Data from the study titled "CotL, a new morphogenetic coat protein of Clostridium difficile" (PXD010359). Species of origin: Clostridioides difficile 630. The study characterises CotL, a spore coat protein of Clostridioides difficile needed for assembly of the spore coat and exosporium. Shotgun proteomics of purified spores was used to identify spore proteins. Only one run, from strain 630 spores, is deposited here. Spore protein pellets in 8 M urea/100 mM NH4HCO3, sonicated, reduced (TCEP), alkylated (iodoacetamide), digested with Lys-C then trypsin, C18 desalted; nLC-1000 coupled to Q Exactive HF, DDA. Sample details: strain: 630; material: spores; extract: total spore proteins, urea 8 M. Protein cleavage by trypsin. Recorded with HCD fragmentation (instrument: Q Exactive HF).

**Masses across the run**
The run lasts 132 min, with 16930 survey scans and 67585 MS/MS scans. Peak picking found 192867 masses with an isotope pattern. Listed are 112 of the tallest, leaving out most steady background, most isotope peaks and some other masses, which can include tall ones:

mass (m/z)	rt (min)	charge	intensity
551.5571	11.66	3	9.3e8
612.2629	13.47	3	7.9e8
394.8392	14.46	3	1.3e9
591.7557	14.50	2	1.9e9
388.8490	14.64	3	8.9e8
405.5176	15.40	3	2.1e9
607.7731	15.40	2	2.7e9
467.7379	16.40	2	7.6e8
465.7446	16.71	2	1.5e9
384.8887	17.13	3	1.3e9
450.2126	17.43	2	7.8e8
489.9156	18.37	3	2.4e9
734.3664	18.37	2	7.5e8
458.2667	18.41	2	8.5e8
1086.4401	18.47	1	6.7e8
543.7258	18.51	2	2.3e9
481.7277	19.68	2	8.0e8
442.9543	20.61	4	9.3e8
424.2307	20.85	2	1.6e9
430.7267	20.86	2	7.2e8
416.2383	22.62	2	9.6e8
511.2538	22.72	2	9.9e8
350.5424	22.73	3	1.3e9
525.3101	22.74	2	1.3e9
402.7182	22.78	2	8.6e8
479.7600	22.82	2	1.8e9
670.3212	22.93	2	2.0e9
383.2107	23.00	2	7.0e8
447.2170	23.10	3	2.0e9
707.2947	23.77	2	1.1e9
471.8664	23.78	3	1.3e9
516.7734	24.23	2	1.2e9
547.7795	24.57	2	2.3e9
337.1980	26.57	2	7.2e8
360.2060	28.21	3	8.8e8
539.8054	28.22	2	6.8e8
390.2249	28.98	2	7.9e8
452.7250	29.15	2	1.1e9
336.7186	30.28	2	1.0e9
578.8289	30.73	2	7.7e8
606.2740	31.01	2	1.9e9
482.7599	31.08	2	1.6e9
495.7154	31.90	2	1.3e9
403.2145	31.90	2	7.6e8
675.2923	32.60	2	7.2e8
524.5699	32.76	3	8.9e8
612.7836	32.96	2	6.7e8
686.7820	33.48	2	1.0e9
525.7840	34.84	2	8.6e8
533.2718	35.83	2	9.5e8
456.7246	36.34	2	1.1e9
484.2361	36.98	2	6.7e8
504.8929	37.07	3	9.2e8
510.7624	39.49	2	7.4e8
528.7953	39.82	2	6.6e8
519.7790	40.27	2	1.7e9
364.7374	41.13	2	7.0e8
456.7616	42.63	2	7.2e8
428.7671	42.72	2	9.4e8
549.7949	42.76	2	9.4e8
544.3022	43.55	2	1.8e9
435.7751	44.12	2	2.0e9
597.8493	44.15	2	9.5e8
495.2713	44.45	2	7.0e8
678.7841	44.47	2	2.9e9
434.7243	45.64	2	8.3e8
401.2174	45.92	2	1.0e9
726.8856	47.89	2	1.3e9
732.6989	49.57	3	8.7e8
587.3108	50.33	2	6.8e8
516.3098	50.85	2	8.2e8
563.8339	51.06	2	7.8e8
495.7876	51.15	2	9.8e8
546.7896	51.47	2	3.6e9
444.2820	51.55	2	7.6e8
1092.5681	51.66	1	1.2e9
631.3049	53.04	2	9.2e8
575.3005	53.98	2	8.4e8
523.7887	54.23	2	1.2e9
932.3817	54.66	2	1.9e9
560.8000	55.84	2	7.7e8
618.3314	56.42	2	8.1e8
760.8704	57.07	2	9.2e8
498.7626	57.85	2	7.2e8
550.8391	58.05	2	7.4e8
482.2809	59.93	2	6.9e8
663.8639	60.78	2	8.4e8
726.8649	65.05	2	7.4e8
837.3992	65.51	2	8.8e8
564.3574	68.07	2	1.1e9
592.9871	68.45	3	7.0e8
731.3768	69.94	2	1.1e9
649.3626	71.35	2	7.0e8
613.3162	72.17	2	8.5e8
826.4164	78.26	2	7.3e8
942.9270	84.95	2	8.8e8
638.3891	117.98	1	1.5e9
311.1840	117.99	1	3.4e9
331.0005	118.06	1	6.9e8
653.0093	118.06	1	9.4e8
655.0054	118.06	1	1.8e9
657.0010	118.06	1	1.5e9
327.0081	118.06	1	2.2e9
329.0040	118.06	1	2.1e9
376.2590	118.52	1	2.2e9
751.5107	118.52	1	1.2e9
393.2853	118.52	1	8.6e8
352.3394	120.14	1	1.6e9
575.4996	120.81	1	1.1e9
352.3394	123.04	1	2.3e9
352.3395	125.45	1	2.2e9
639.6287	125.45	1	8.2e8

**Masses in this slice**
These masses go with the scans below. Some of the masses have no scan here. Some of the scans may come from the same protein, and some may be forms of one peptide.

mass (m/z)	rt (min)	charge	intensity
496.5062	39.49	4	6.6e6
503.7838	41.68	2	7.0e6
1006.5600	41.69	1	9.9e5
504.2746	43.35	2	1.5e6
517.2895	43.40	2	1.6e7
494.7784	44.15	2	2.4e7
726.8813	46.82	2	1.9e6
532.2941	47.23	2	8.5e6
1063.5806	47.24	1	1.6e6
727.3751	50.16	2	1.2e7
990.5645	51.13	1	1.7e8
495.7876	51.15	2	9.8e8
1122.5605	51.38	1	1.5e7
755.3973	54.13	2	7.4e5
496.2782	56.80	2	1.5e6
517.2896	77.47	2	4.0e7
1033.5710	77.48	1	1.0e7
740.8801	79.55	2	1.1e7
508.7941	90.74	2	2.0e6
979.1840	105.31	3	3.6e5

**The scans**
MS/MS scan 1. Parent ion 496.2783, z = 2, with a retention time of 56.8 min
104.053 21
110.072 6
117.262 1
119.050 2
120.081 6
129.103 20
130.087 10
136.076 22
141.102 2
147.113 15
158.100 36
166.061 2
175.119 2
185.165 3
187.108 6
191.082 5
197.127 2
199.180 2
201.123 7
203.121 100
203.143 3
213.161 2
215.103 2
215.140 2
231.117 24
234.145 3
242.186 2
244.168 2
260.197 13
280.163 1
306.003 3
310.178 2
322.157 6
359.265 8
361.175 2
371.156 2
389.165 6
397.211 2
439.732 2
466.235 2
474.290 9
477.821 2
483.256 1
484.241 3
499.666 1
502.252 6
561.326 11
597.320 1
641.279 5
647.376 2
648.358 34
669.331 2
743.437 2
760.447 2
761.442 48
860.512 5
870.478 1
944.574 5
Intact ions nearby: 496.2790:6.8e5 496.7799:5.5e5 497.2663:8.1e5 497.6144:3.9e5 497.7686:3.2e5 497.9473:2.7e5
Ion assignments: 147.113 (y1 +K); 260.197 (y2 +L); 359.265 (y3 +V); 474.290 (y4 +N(deam)); 561.326 (y5 +S); 648.358 (y6 +S); 761.442 (y7 +I); 860.512 (y8 +V); 231.117 (b2 +MV); 129.103 (y1-H2O); 130.087 (y1-NH3); 242.186 (y2-H2O); 743.437 (y7-H2O); 203.121 (a2); 185.165 (internal-VI-CO); 187.108 (internal-N(deam)V-CO); 201.123 (internal-IS); 213.161 (internal-VI); 215.103 (internal-N(deam)V); 389.165 (internal-SSN(deam)V); 104.053 (M immonium)
Interpretation: MVISSN(deam)VLK
Assignment confidence: 99%
Competing matches: none
Protein: Acyl-CoA dehydrogenase, short-chain specific (acdB, Q188I5)

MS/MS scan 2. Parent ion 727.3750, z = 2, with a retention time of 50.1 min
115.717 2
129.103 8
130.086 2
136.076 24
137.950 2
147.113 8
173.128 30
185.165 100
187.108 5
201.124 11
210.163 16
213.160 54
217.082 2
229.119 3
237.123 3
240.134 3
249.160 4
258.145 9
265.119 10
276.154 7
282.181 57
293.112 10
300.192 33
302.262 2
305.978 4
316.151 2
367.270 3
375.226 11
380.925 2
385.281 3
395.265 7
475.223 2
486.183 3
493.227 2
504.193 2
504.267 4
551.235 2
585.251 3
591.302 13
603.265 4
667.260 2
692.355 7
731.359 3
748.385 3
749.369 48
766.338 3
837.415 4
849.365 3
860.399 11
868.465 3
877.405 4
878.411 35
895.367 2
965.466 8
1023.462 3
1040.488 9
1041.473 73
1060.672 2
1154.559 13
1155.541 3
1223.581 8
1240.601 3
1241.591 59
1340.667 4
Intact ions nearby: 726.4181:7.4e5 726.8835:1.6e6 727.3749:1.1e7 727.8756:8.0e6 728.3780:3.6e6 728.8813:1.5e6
Ion assignments: 147.113 (y1 +K); 276.154 (y2 +Q(deam)); 375.226 (y3 +V); 504.267 (y4 +E); 591.302 (y5 +S); 692.355 (y6 +T); 749.369 (y7 +G); 878.411 (y8 +E); 1041.473 (y9 +Y); 1154.559 (y10 +I); 1241.591 (y11 +S); 1340.667 (y12 +V); 213.160 (b2 +IV); 300.192 (b3 +S); 129.103 (y1-H2O); 130.086 (y1-NH3); 258.145 (y2-H2O); 731.359 (y7-H2O); 860.399 (y8-H2O); 1023.462 (y9-H2O); 1223.581 (y11-H2O); 282.181 (b3-H2O); 395.265 (b4-H2O); 185.165 (a2); 173.128 (internal-SI-CO); 187.108 (internal-VS); 201.124 (internal-SI); 217.082 (internal-SE); 229.119 (internal-EV); 265.119 (internal-YE-CO); 293.112 (internal-YE); 316.151 (internal-SEV); 493.227 (internal-SIYE); 136.076 (Y immonium)
Interpretation: IVSIYEGTSEVQ(deam)K
Assignment confidence: 99%
Competing matches: none
Protein: Acyl-CoA dehydrogenase, short-chain specific (acdB, Q188I5)

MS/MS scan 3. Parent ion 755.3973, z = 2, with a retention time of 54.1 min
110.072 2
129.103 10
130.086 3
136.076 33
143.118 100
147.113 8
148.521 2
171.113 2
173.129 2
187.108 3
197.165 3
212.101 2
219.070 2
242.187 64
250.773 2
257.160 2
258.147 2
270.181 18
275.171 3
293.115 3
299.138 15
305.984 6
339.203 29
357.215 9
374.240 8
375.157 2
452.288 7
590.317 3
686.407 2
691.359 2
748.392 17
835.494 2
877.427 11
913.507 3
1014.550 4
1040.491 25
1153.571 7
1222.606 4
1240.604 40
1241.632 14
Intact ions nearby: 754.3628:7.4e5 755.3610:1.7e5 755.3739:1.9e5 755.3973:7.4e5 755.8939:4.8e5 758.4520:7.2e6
Ion assignments: 147.113 (y1 +K); 275.171 (y2 +Q); 374.240 (y3 +V); 590.317 (y5 +SE); 691.359 (y6 +T); 748.392 (y7 +G); 877.427 (y8 +E); 1040.491 (y9 +Y); 1153.571 (y10 +I); 1240.604 (y11 +S); 171.113 (b1 +(cam)-I); 270.181 (b2 +V); 357.215 (b3 +S); 129.103 (y1-H2O); 130.086 (y1-NH3); 257.160 (y2-H2O); 258.147 (y2-NH3); 1222.606 (y11-H2O); 339.203 (b3-H2O); 452.288 (b4-H2O); 143.118 (a1); 242.187 (a2); 187.108 (internal-VS); 293.115 (internal-YE); 136.076 (Y immonium)
Interpretation: (cam)-IVSIYEGTSEVQK
Assignment confidence: 70%
Competing matches: none
Protein: Acyl-CoA dehydrogenase, short-chain specific (acdB, Q188I5), if the peptide is right

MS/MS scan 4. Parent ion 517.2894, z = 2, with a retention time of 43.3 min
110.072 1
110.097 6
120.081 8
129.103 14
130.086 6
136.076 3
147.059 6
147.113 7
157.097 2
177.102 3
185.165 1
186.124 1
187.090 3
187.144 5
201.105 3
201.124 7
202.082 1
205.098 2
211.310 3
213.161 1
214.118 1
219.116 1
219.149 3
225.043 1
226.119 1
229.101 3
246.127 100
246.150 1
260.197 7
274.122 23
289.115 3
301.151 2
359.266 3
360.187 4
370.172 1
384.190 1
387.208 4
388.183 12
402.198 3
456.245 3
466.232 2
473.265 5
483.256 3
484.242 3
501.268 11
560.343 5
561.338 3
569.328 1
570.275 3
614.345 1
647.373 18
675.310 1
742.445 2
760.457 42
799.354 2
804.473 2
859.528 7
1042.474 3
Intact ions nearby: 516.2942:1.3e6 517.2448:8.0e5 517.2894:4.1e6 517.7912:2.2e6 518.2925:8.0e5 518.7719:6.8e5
Relative to scan 1, this peptide measures about 42.02 Da heavier. The peaks in common include scan 1's y1, y2 and y3.
Ion assignments: 147.113 (y1 +K); 260.197 (y2 +L); 359.266 (y3 +V); 560.343 (y5 +SN); 647.373 (y6 +S); 760.457 (y7 +I); 859.528 (y8 +V); 274.122 (b2 +(carb)-MV); 387.208 (b3 +I); 675.310 (b6 +SSN); 129.103 (y1-H2O); 130.086 (y1-NH3); 742.445 (y7-H2O); 147.059 (a1); 246.127 (a2); 185.165 (internal-VI-CO); 186.124 (internal-NV-CO); 201.124 (internal-IS); 202.082 (internal-SN); 213.161 (internal-VI); 214.118 (internal-NV); 289.115 (internal-SSN); 301.151 (internal-SNV); 388.183 (internal-SSNV); 402.198 (internal-ISSN)
Interpretation: (carb)-MVISSNVLK
Assignment confidence: 80%
Competing matches: none
Protein: Acyl-CoA dehydrogenase, short-chain specific (acdB, Q188I5), if the peptide is right

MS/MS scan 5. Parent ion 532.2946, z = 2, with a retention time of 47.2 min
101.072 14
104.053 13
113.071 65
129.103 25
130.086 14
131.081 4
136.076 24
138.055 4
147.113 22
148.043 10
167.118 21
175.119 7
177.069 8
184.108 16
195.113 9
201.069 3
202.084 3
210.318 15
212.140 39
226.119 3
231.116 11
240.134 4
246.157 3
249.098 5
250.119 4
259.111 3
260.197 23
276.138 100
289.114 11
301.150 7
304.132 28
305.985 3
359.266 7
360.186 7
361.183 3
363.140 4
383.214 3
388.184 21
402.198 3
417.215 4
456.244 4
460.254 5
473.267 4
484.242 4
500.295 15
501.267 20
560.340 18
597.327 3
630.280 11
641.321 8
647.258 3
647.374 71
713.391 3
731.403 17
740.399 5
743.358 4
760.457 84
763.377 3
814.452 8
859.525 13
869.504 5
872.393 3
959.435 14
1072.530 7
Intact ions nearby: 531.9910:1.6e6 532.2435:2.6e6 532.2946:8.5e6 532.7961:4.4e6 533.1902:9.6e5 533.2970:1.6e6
Against scan 1, this peptide measures about 72.03 Da heavier. Recurring here: that scan's y1, y2 and y3.
Ion assignments: 147.113 (y1 +K); 260.197 (y2 +L); 359.266 (y3 +V); 560.340 (y5 +SN); 647.374 (y6 +S); 760.457 (y7 +I); 859.525 (y8 +V); 304.132 (b2 +(cam)-M(ox)V); 417.215 (b3 +I); 129.103 (y1-H2O); 130.086 (y1-NH3); 240.134 (b2-CH4SO); 740.399 (b7-CH4SO); 177.069 (a1); 276.138 (a2); 500.295 (precursor-CH4SO²⁺); 202.084 (internal-SN); 289.114 (internal-SSN); 301.150 (internal-SNV); 388.184 (internal-SSNV); 402.198 (internal-ISSN); 104.053 (M immonium)
Interpretation: (cam)-M(ox)VISSNVLK
Assignment confidence: 90%
Competing matches: none
Protein: Acyl-CoA dehydrogenase, short-chain specific (acdB, Q188I5)

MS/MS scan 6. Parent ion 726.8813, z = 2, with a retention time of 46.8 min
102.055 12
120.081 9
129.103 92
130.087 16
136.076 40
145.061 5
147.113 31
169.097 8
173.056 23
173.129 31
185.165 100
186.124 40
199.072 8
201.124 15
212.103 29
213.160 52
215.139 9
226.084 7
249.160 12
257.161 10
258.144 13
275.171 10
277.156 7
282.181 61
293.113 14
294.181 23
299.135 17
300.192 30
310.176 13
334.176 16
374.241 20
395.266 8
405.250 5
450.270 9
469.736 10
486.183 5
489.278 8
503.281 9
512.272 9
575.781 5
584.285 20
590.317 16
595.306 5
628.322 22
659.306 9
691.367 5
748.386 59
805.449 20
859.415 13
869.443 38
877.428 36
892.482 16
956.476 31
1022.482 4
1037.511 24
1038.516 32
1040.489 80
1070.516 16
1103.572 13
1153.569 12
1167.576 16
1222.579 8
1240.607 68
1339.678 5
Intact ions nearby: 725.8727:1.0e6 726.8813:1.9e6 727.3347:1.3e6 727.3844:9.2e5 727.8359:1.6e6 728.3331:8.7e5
Compared with scan 2, this peptide measures about 0.99 Da lighter. Recurring here: that scan's b2, b3 and y1. Moved by the same mass: scan 2's y2 to 275.171, y3 to 374.241, y4 to 503.281, y5 to 590.317, y6 to 691.367.
Ion assignments: 147.113 (y1 +K); 275.171 (y2 +Q); 374.241 (y3 +V); 503.281 (y4 +E); 590.317 (y5 +S); 691.367 (y6 +T); 748.386 (y7 +G); 877.428 (y8 +E); 1040.489 (y9 +Y); 1153.569 (y10 +I); 1240.607 (y11 +S); 1339.678 (y12 +V); 213.160 (b2 +IV); 300.192 (b3 +S); 129.103 (y1-H2O); 130.087 (y1-NH3); 257.161 (y2-H2O); 258.144 (y2-NH3); 859.415 (y8-H2O); 1022.482 (y9-H2O); 282.181 (b3-H2O); 395.266 (b4-H2O); 185.165 (a2); 173.129 (internal-SI-CO); 201.124 (internal-SI); 249.160 (internal-IY-CO); 277.156 (internal-IY); 293.113 (internal-YE); 102.055 (E immonium); 136.076 (Y immonium)
Interpretation: IVSIYEGTSEVQK
Assignment confidence: 99%
Competing matches: none
Protein: Acyl-CoA dehydrogenase, short-chain specific (acdB, Q188I5)

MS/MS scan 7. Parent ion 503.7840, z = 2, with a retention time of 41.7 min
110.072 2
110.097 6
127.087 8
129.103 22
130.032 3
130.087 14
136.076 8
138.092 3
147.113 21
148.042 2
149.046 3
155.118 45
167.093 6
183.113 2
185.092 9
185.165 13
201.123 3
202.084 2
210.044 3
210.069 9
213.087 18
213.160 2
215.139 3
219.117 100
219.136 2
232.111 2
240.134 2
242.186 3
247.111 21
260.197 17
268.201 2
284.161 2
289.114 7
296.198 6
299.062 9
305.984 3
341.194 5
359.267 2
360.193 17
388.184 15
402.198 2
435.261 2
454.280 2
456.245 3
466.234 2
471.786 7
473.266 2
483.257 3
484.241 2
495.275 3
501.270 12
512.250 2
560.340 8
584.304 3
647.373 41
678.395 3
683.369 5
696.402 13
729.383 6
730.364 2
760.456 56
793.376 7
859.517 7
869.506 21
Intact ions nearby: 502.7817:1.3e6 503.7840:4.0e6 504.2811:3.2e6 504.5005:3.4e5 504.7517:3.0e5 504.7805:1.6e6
Compared with scan 5, the neutral mass is about 57.02 Da lighter. Recurring here: that scan's y1, y2, y3, y5, y6, y7 and y8. Shifted by that mass: scan 5's b2 to 247.111, b3 to 360.193.
Ion assignments: 147.113 (y1 +K); 260.197 (y2 +L); 359.267 (y3 +V); 560.340 (y5 +SN); 647.373 (y6 +S); 760.456 (y7 +I); 859.517 (y8 +V); 247.111 (b2 +M(ox)V); 360.193 (b3 +I); 129.103 (y1-H2O); 130.087 (y1-NH3); 242.186 (y2-H2O); 183.113 (b2-CH4SO); 296.198 (b3-CH4SO); 584.304 (b6-CH4SO); 683.369 (b7-CH4SO); 219.117 (a2); 471.786 (precursor-CH4SO²⁺); 495.275 (precursor-NH3²⁺); 185.165 (internal-VI-CO); 201.123 (internal-IS); 202.084 (internal-SN); 213.160 (internal-VI); 289.114 (internal-SSN); 388.184 (internal-SSNV); 402.198 (internal-ISSN)
Interpretation: M(ox)VISSNVLK
Assignment confidence: 99%
Competing matches: none
Protein: Acyl-CoA dehydrogenase, short-chain specific (acdB, Q188I5)

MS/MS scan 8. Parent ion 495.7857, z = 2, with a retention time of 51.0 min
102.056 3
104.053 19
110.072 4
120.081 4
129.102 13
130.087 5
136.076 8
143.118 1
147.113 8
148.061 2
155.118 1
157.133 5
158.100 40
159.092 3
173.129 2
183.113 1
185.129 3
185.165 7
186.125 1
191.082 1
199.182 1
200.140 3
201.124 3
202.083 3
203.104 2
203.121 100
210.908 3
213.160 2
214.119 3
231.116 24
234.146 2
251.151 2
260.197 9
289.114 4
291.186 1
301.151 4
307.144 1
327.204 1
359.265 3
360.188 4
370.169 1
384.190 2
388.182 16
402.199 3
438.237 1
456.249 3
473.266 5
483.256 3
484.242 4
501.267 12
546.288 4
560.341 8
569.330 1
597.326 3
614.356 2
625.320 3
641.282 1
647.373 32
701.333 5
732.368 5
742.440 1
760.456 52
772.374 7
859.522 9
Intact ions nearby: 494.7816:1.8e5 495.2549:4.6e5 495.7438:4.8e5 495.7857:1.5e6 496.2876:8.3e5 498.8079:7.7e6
Relative to scan 1, the neutral mass is about 0.99 Da lighter. Shared peaks include that scan's b2, y1, y2 and y3. Moved by the same mass: that scan's y5 to 560.341, y6 to 647.373, y7 to 760.456, y8 to 859.522.
Ion assignments: 147.113 (y1 +K); 260.197 (y2 +L); 359.265 (y3 +V); 560.341 (y5 +SN); 647.373 (y6 +S); 760.456 (y7 +I); 859.522 (y8 +V); 231.116 (b2 +MV); 129.102 (y1-H2O); 130.087 (y1-NH3); 742.440 (y7-H2O); 203.121 (a2); 173.129 (internal-IS-CO); 183.113 (internal-IS-H2O); 185.165 (internal-VI-CO); 186.125 (internal-NV-CO); 201.124 (internal-IS); 202.083 (internal-SN); 213.160 (internal-VI); 214.119 (internal-NV); 289.114 (internal-SSN); 301.151 (internal-SNV); 327.204 (internal-NVL); 388.182 (internal-SSNV); 402.199 (internal-ISSN); 104.053 (M immonium)
Interpretation: MVISSNVLK
Assignment confidence: 99%
Competing matches: none
Protein: Acyl-CoA dehydrogenase, short-chain specific (acdB, Q188I5)

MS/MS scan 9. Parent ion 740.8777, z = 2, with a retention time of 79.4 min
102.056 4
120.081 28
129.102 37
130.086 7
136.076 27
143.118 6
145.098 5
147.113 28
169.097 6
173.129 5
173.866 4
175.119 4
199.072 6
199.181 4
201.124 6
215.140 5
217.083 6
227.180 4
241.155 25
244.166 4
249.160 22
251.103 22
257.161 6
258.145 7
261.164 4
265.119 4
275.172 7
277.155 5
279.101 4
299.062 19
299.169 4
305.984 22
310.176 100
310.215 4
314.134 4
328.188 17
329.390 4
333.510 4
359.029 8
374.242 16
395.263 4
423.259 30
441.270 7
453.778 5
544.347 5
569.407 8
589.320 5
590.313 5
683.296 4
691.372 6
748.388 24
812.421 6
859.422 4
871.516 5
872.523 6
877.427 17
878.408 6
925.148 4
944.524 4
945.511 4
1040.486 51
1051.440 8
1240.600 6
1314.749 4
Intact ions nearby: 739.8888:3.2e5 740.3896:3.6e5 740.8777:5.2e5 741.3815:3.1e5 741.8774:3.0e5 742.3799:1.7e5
Against scan 6, the neutral mass is about 27.99 Da heavier. The peaks in common include scan 6's y2, y3, y5, y6, y7, y8, y9 and y11. Moved by the same mass: scan 6's b2 to 241.155, b3 to 328.188.
Ion assignments: 147.113 (y1 +K); 275.172 (y2 +Q); 374.242 (y3 +V); 590.313 (y5 +SE); 691.372 (y6 +T); 748.388 (y7 +G); 877.427 (y8 +E); 1040.486 (y9 +Y); 1240.600 (y11 +SI); 241.155 (b2 +(fo)-IV); 328.188 (b3 +S); 441.270 (b4 +I); 129.102 (y1-H2O); 130.086 (y1-NH3); 257.161 (y2-H2O); 258.145 (y2-NH3); 859.422 (y8-H2O); 310.176 (b3-H2O); 423.259 (b4-H2O); 173.129 (internal-SI-CO); 199.072 (internal-SE-H2O); 201.124 (internal-SI); 217.083 (internal-SE); 249.160 (internal-IY-CO); 277.155 (internal-IY); 102.056 (E immonium); 136.076 (Y immonium)
Interpretation: (fo)-IVSIYEGTSEVQK
Assignment confidence: 90%
Competing matches: none
Protein: Acyl-CoA dehydrogenase, short-chain specific (acdB, Q188I5)

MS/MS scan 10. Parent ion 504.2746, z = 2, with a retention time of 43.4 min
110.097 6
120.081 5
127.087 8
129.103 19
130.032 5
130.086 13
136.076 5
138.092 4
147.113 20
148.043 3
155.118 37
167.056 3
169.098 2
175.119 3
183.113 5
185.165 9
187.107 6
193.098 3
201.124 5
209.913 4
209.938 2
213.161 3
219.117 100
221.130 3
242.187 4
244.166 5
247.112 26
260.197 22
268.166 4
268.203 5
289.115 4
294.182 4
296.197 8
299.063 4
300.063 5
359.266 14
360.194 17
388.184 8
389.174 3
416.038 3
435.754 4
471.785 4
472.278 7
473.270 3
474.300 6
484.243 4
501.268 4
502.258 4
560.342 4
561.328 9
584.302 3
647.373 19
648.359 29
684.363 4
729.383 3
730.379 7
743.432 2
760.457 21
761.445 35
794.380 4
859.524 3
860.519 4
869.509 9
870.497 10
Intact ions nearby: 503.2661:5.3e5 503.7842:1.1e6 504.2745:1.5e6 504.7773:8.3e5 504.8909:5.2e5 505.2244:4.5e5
Against scan 7, this peptide measures about 0.98 Da heavier. Recurring here: scan 7's b2, b3, y1, y2 and y3. Shifted by that mass: that scan's y5 to 561.328, y6 to 648.359, y7 to 761.445, y8 to 860.519.
Ion assignments: 147.113 (y1 +K); 260.197 (y2 +L); 359.266 (y3 +V); 474.300 (y4 +N(deam)); 561.328 (y5 +S); 648.359 (y6 +S); 761.445 (y7 +I); 860.519 (y8 +V); 247.112 (b2 +M(ox)V); 360.194 (b3 +I); 129.103 (y1-H2O); 130.086 (y1-NH3); 242.187 (y2-H2O); 743.432 (y7-H2O); 183.113 (b2-CH4SO); 296.197 (b3-CH4SO); 684.363 (b7-CH4SO); 219.117 (a2); 472.278 (precursor-CH4SO²⁺); 185.165 (internal-VI-CO); 201.124 (internal-IS); 213.161 (internal-VI)
Interpretation: M(ox)VISSN(deam)VLK
Assignment confidence: 99%
Competing matches: none
Protein: Acyl-CoA dehydrogenase, short-chain specific (acdB, Q188I5)

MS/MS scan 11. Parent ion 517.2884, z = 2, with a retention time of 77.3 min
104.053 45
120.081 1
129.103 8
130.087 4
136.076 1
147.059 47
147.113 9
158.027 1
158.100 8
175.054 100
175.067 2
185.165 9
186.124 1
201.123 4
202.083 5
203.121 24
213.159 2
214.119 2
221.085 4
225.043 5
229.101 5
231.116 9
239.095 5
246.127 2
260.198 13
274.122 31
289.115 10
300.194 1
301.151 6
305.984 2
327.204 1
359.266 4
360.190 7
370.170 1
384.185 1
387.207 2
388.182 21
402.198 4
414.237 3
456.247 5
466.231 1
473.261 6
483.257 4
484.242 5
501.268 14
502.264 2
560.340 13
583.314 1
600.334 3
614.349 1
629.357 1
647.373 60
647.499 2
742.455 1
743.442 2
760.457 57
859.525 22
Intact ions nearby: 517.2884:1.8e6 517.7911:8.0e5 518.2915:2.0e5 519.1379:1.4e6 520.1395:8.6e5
Relative to scan 8, this peptide measures about 43.01 Da heavier. Shared peaks include that scan's y1, y2, y3, y5, y6, y7 and y8. Shifted by that mass: scan 8's b2 to 274.122.
Ion assignments: 147.113 (y1 +K); 260.198 (y2 +L); 359.266 (y3 +V); 560.340 (y5 +SN); 647.373 (y6 +S); 760.457 (y7 +I); 859.525 (y8 +V); 175.054 (b1 +(carb)-M); 274.122 (b2 +V); 387.207 (b3 +I); 129.103 (y1-H2O); 130.087 (y1-NH3); 629.357 (y6-H2O); 147.059 (a1); 246.127 (a2); 185.165 (internal-VI-CO); 186.124 (internal-NV-CO); 201.123 (internal-IS); 202.083 (internal-SN); 213.159 (internal-VI); 214.119 (internal-NV); 289.115 (internal-SSN); 300.194 (internal-VIS); 301.151 (internal-SNV); 327.204 (internal-NVL); 388.182 (internal-SSNV); 402.198 (internal-ISSN); 414.237 (internal-SNVL); 104.053 (M immonium)
Interpretation: (carb)-MVISSNVLK
Assignment confidence: 85%
Competing matches: none
Protein: Acyl-CoA dehydrogenase, short-chain specific (acdB, Q188I5)

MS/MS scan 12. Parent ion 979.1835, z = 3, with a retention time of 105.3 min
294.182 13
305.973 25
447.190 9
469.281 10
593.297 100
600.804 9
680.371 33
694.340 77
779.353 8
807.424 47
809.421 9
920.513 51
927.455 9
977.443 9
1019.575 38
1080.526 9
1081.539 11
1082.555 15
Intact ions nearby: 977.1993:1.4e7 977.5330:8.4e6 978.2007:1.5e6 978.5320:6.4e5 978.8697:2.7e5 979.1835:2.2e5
Ion assignments: none
Interpretation: none found

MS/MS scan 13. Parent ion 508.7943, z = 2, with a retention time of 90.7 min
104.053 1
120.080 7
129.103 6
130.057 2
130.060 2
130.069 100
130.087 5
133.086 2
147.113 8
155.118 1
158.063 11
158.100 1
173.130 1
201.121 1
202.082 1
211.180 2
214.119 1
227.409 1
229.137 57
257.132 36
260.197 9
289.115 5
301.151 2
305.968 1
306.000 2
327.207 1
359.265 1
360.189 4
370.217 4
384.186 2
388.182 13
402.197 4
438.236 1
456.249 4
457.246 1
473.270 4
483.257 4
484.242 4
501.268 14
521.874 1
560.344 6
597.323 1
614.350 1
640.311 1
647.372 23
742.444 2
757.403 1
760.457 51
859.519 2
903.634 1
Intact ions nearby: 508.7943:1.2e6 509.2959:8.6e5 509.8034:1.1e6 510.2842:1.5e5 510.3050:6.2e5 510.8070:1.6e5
Against scan 8, this peptide measures about 26.02 Da heavier. Shared peaks include that scan's y1, y2, y3, y5, y6, y7 and y8. Shifted by that mass: that scan's b2 to 257.132.
Ion assignments: 147.113 (y1 +K); 260.197 (y2 +L); 359.265 (y3 +V); 560.344 (y5 +SN); 647.372 (y6 +S); 760.457 (y7 +I); 859.519 (y8 +V); 158.063 (b1 +(+26)-M); 257.132 (b2 +V); 370.217 (b3 +I); 457.246 (b4 +S); 129.103 (y1-H2O); 130.087 (y1-NH3); 742.444 (y7-H2O); 640.311 (b6-H2O); 130.069 (a1); 229.137 (a2); 173.130 (internal-IS-CO); 201.121 (internal-IS); 202.082 (internal-SN); 214.119 (internal-NV); 289.115 (internal-SSN); 301.151 (internal-SNV); 388.182 (internal-SSNV); 402.197 (internal-ISSN); 104.053 (M immonium)
Interpretation: (+26)-MVISSNVLK
Assignment confidence: 85%
Competing matches: none
Protein: Acyl-CoA dehydrogenase, short-chain specific (acdB, Q188I5)

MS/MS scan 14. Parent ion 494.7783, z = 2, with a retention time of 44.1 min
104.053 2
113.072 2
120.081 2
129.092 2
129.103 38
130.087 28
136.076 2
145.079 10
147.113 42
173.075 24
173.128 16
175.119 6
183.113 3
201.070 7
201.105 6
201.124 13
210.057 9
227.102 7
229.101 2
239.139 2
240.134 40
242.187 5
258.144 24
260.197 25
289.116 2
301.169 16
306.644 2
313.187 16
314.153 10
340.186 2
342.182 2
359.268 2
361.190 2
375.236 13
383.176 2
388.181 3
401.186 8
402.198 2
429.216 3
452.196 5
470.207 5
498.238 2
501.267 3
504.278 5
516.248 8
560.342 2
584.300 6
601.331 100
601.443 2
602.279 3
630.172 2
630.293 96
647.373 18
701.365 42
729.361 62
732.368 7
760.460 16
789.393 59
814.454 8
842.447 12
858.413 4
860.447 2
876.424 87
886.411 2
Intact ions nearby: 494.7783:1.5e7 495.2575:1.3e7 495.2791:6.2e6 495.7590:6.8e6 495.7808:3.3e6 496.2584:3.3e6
Ion assignments: none
Interpretation: no confident match

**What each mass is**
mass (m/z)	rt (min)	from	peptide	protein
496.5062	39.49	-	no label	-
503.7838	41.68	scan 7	M(ox)VISSNVLK	acdB
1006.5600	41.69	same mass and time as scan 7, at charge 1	M(ox)VISSNVLK	acdB
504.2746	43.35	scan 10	M(ox)VISSN(deam)VLK	acdB
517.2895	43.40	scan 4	(carb)-MVISSNVLK (uncertain)	acdB, if the peptide is right
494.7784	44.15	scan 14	no label	-
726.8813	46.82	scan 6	IVSIYEGTSEVQK	acdB
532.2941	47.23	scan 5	(cam)-M(ox)VISSNVLK	acdB
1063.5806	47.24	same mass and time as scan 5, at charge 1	(cam)-M(ox)VISSNVLK	acdB
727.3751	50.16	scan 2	IVSIYEGTSEVQ(deam)K	acdB
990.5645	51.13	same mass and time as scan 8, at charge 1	MVISSNVLK	acdB
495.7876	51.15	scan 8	MVISSNVLK	acdB
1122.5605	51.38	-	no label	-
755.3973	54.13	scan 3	(cam)-IVSIYEGTSEVQK (uncertain)	acdB, if the peptide is right
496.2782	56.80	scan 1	MVISSN(deam)VLK	acdB
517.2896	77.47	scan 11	(carb)-MVISSNVLK	acdB
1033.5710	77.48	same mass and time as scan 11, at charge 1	(carb)-MVISSNVLK	acdB
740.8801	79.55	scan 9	(fo)-IVSIYEGTSEVQK	acdB
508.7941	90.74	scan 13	(+26)-MVISSNVLK	acdB
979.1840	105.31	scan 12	no label	-

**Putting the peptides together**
- Scans 1, 2, 5, 6, 7, 8, 9, 10, 11 and 13: 2 peptides of Acyl-CoA dehydrogenase, short-chain specific (acdB, Q188I5). These scans cover residues 356-377 of its 377 residues. Scans 3 and 4 may belong here too.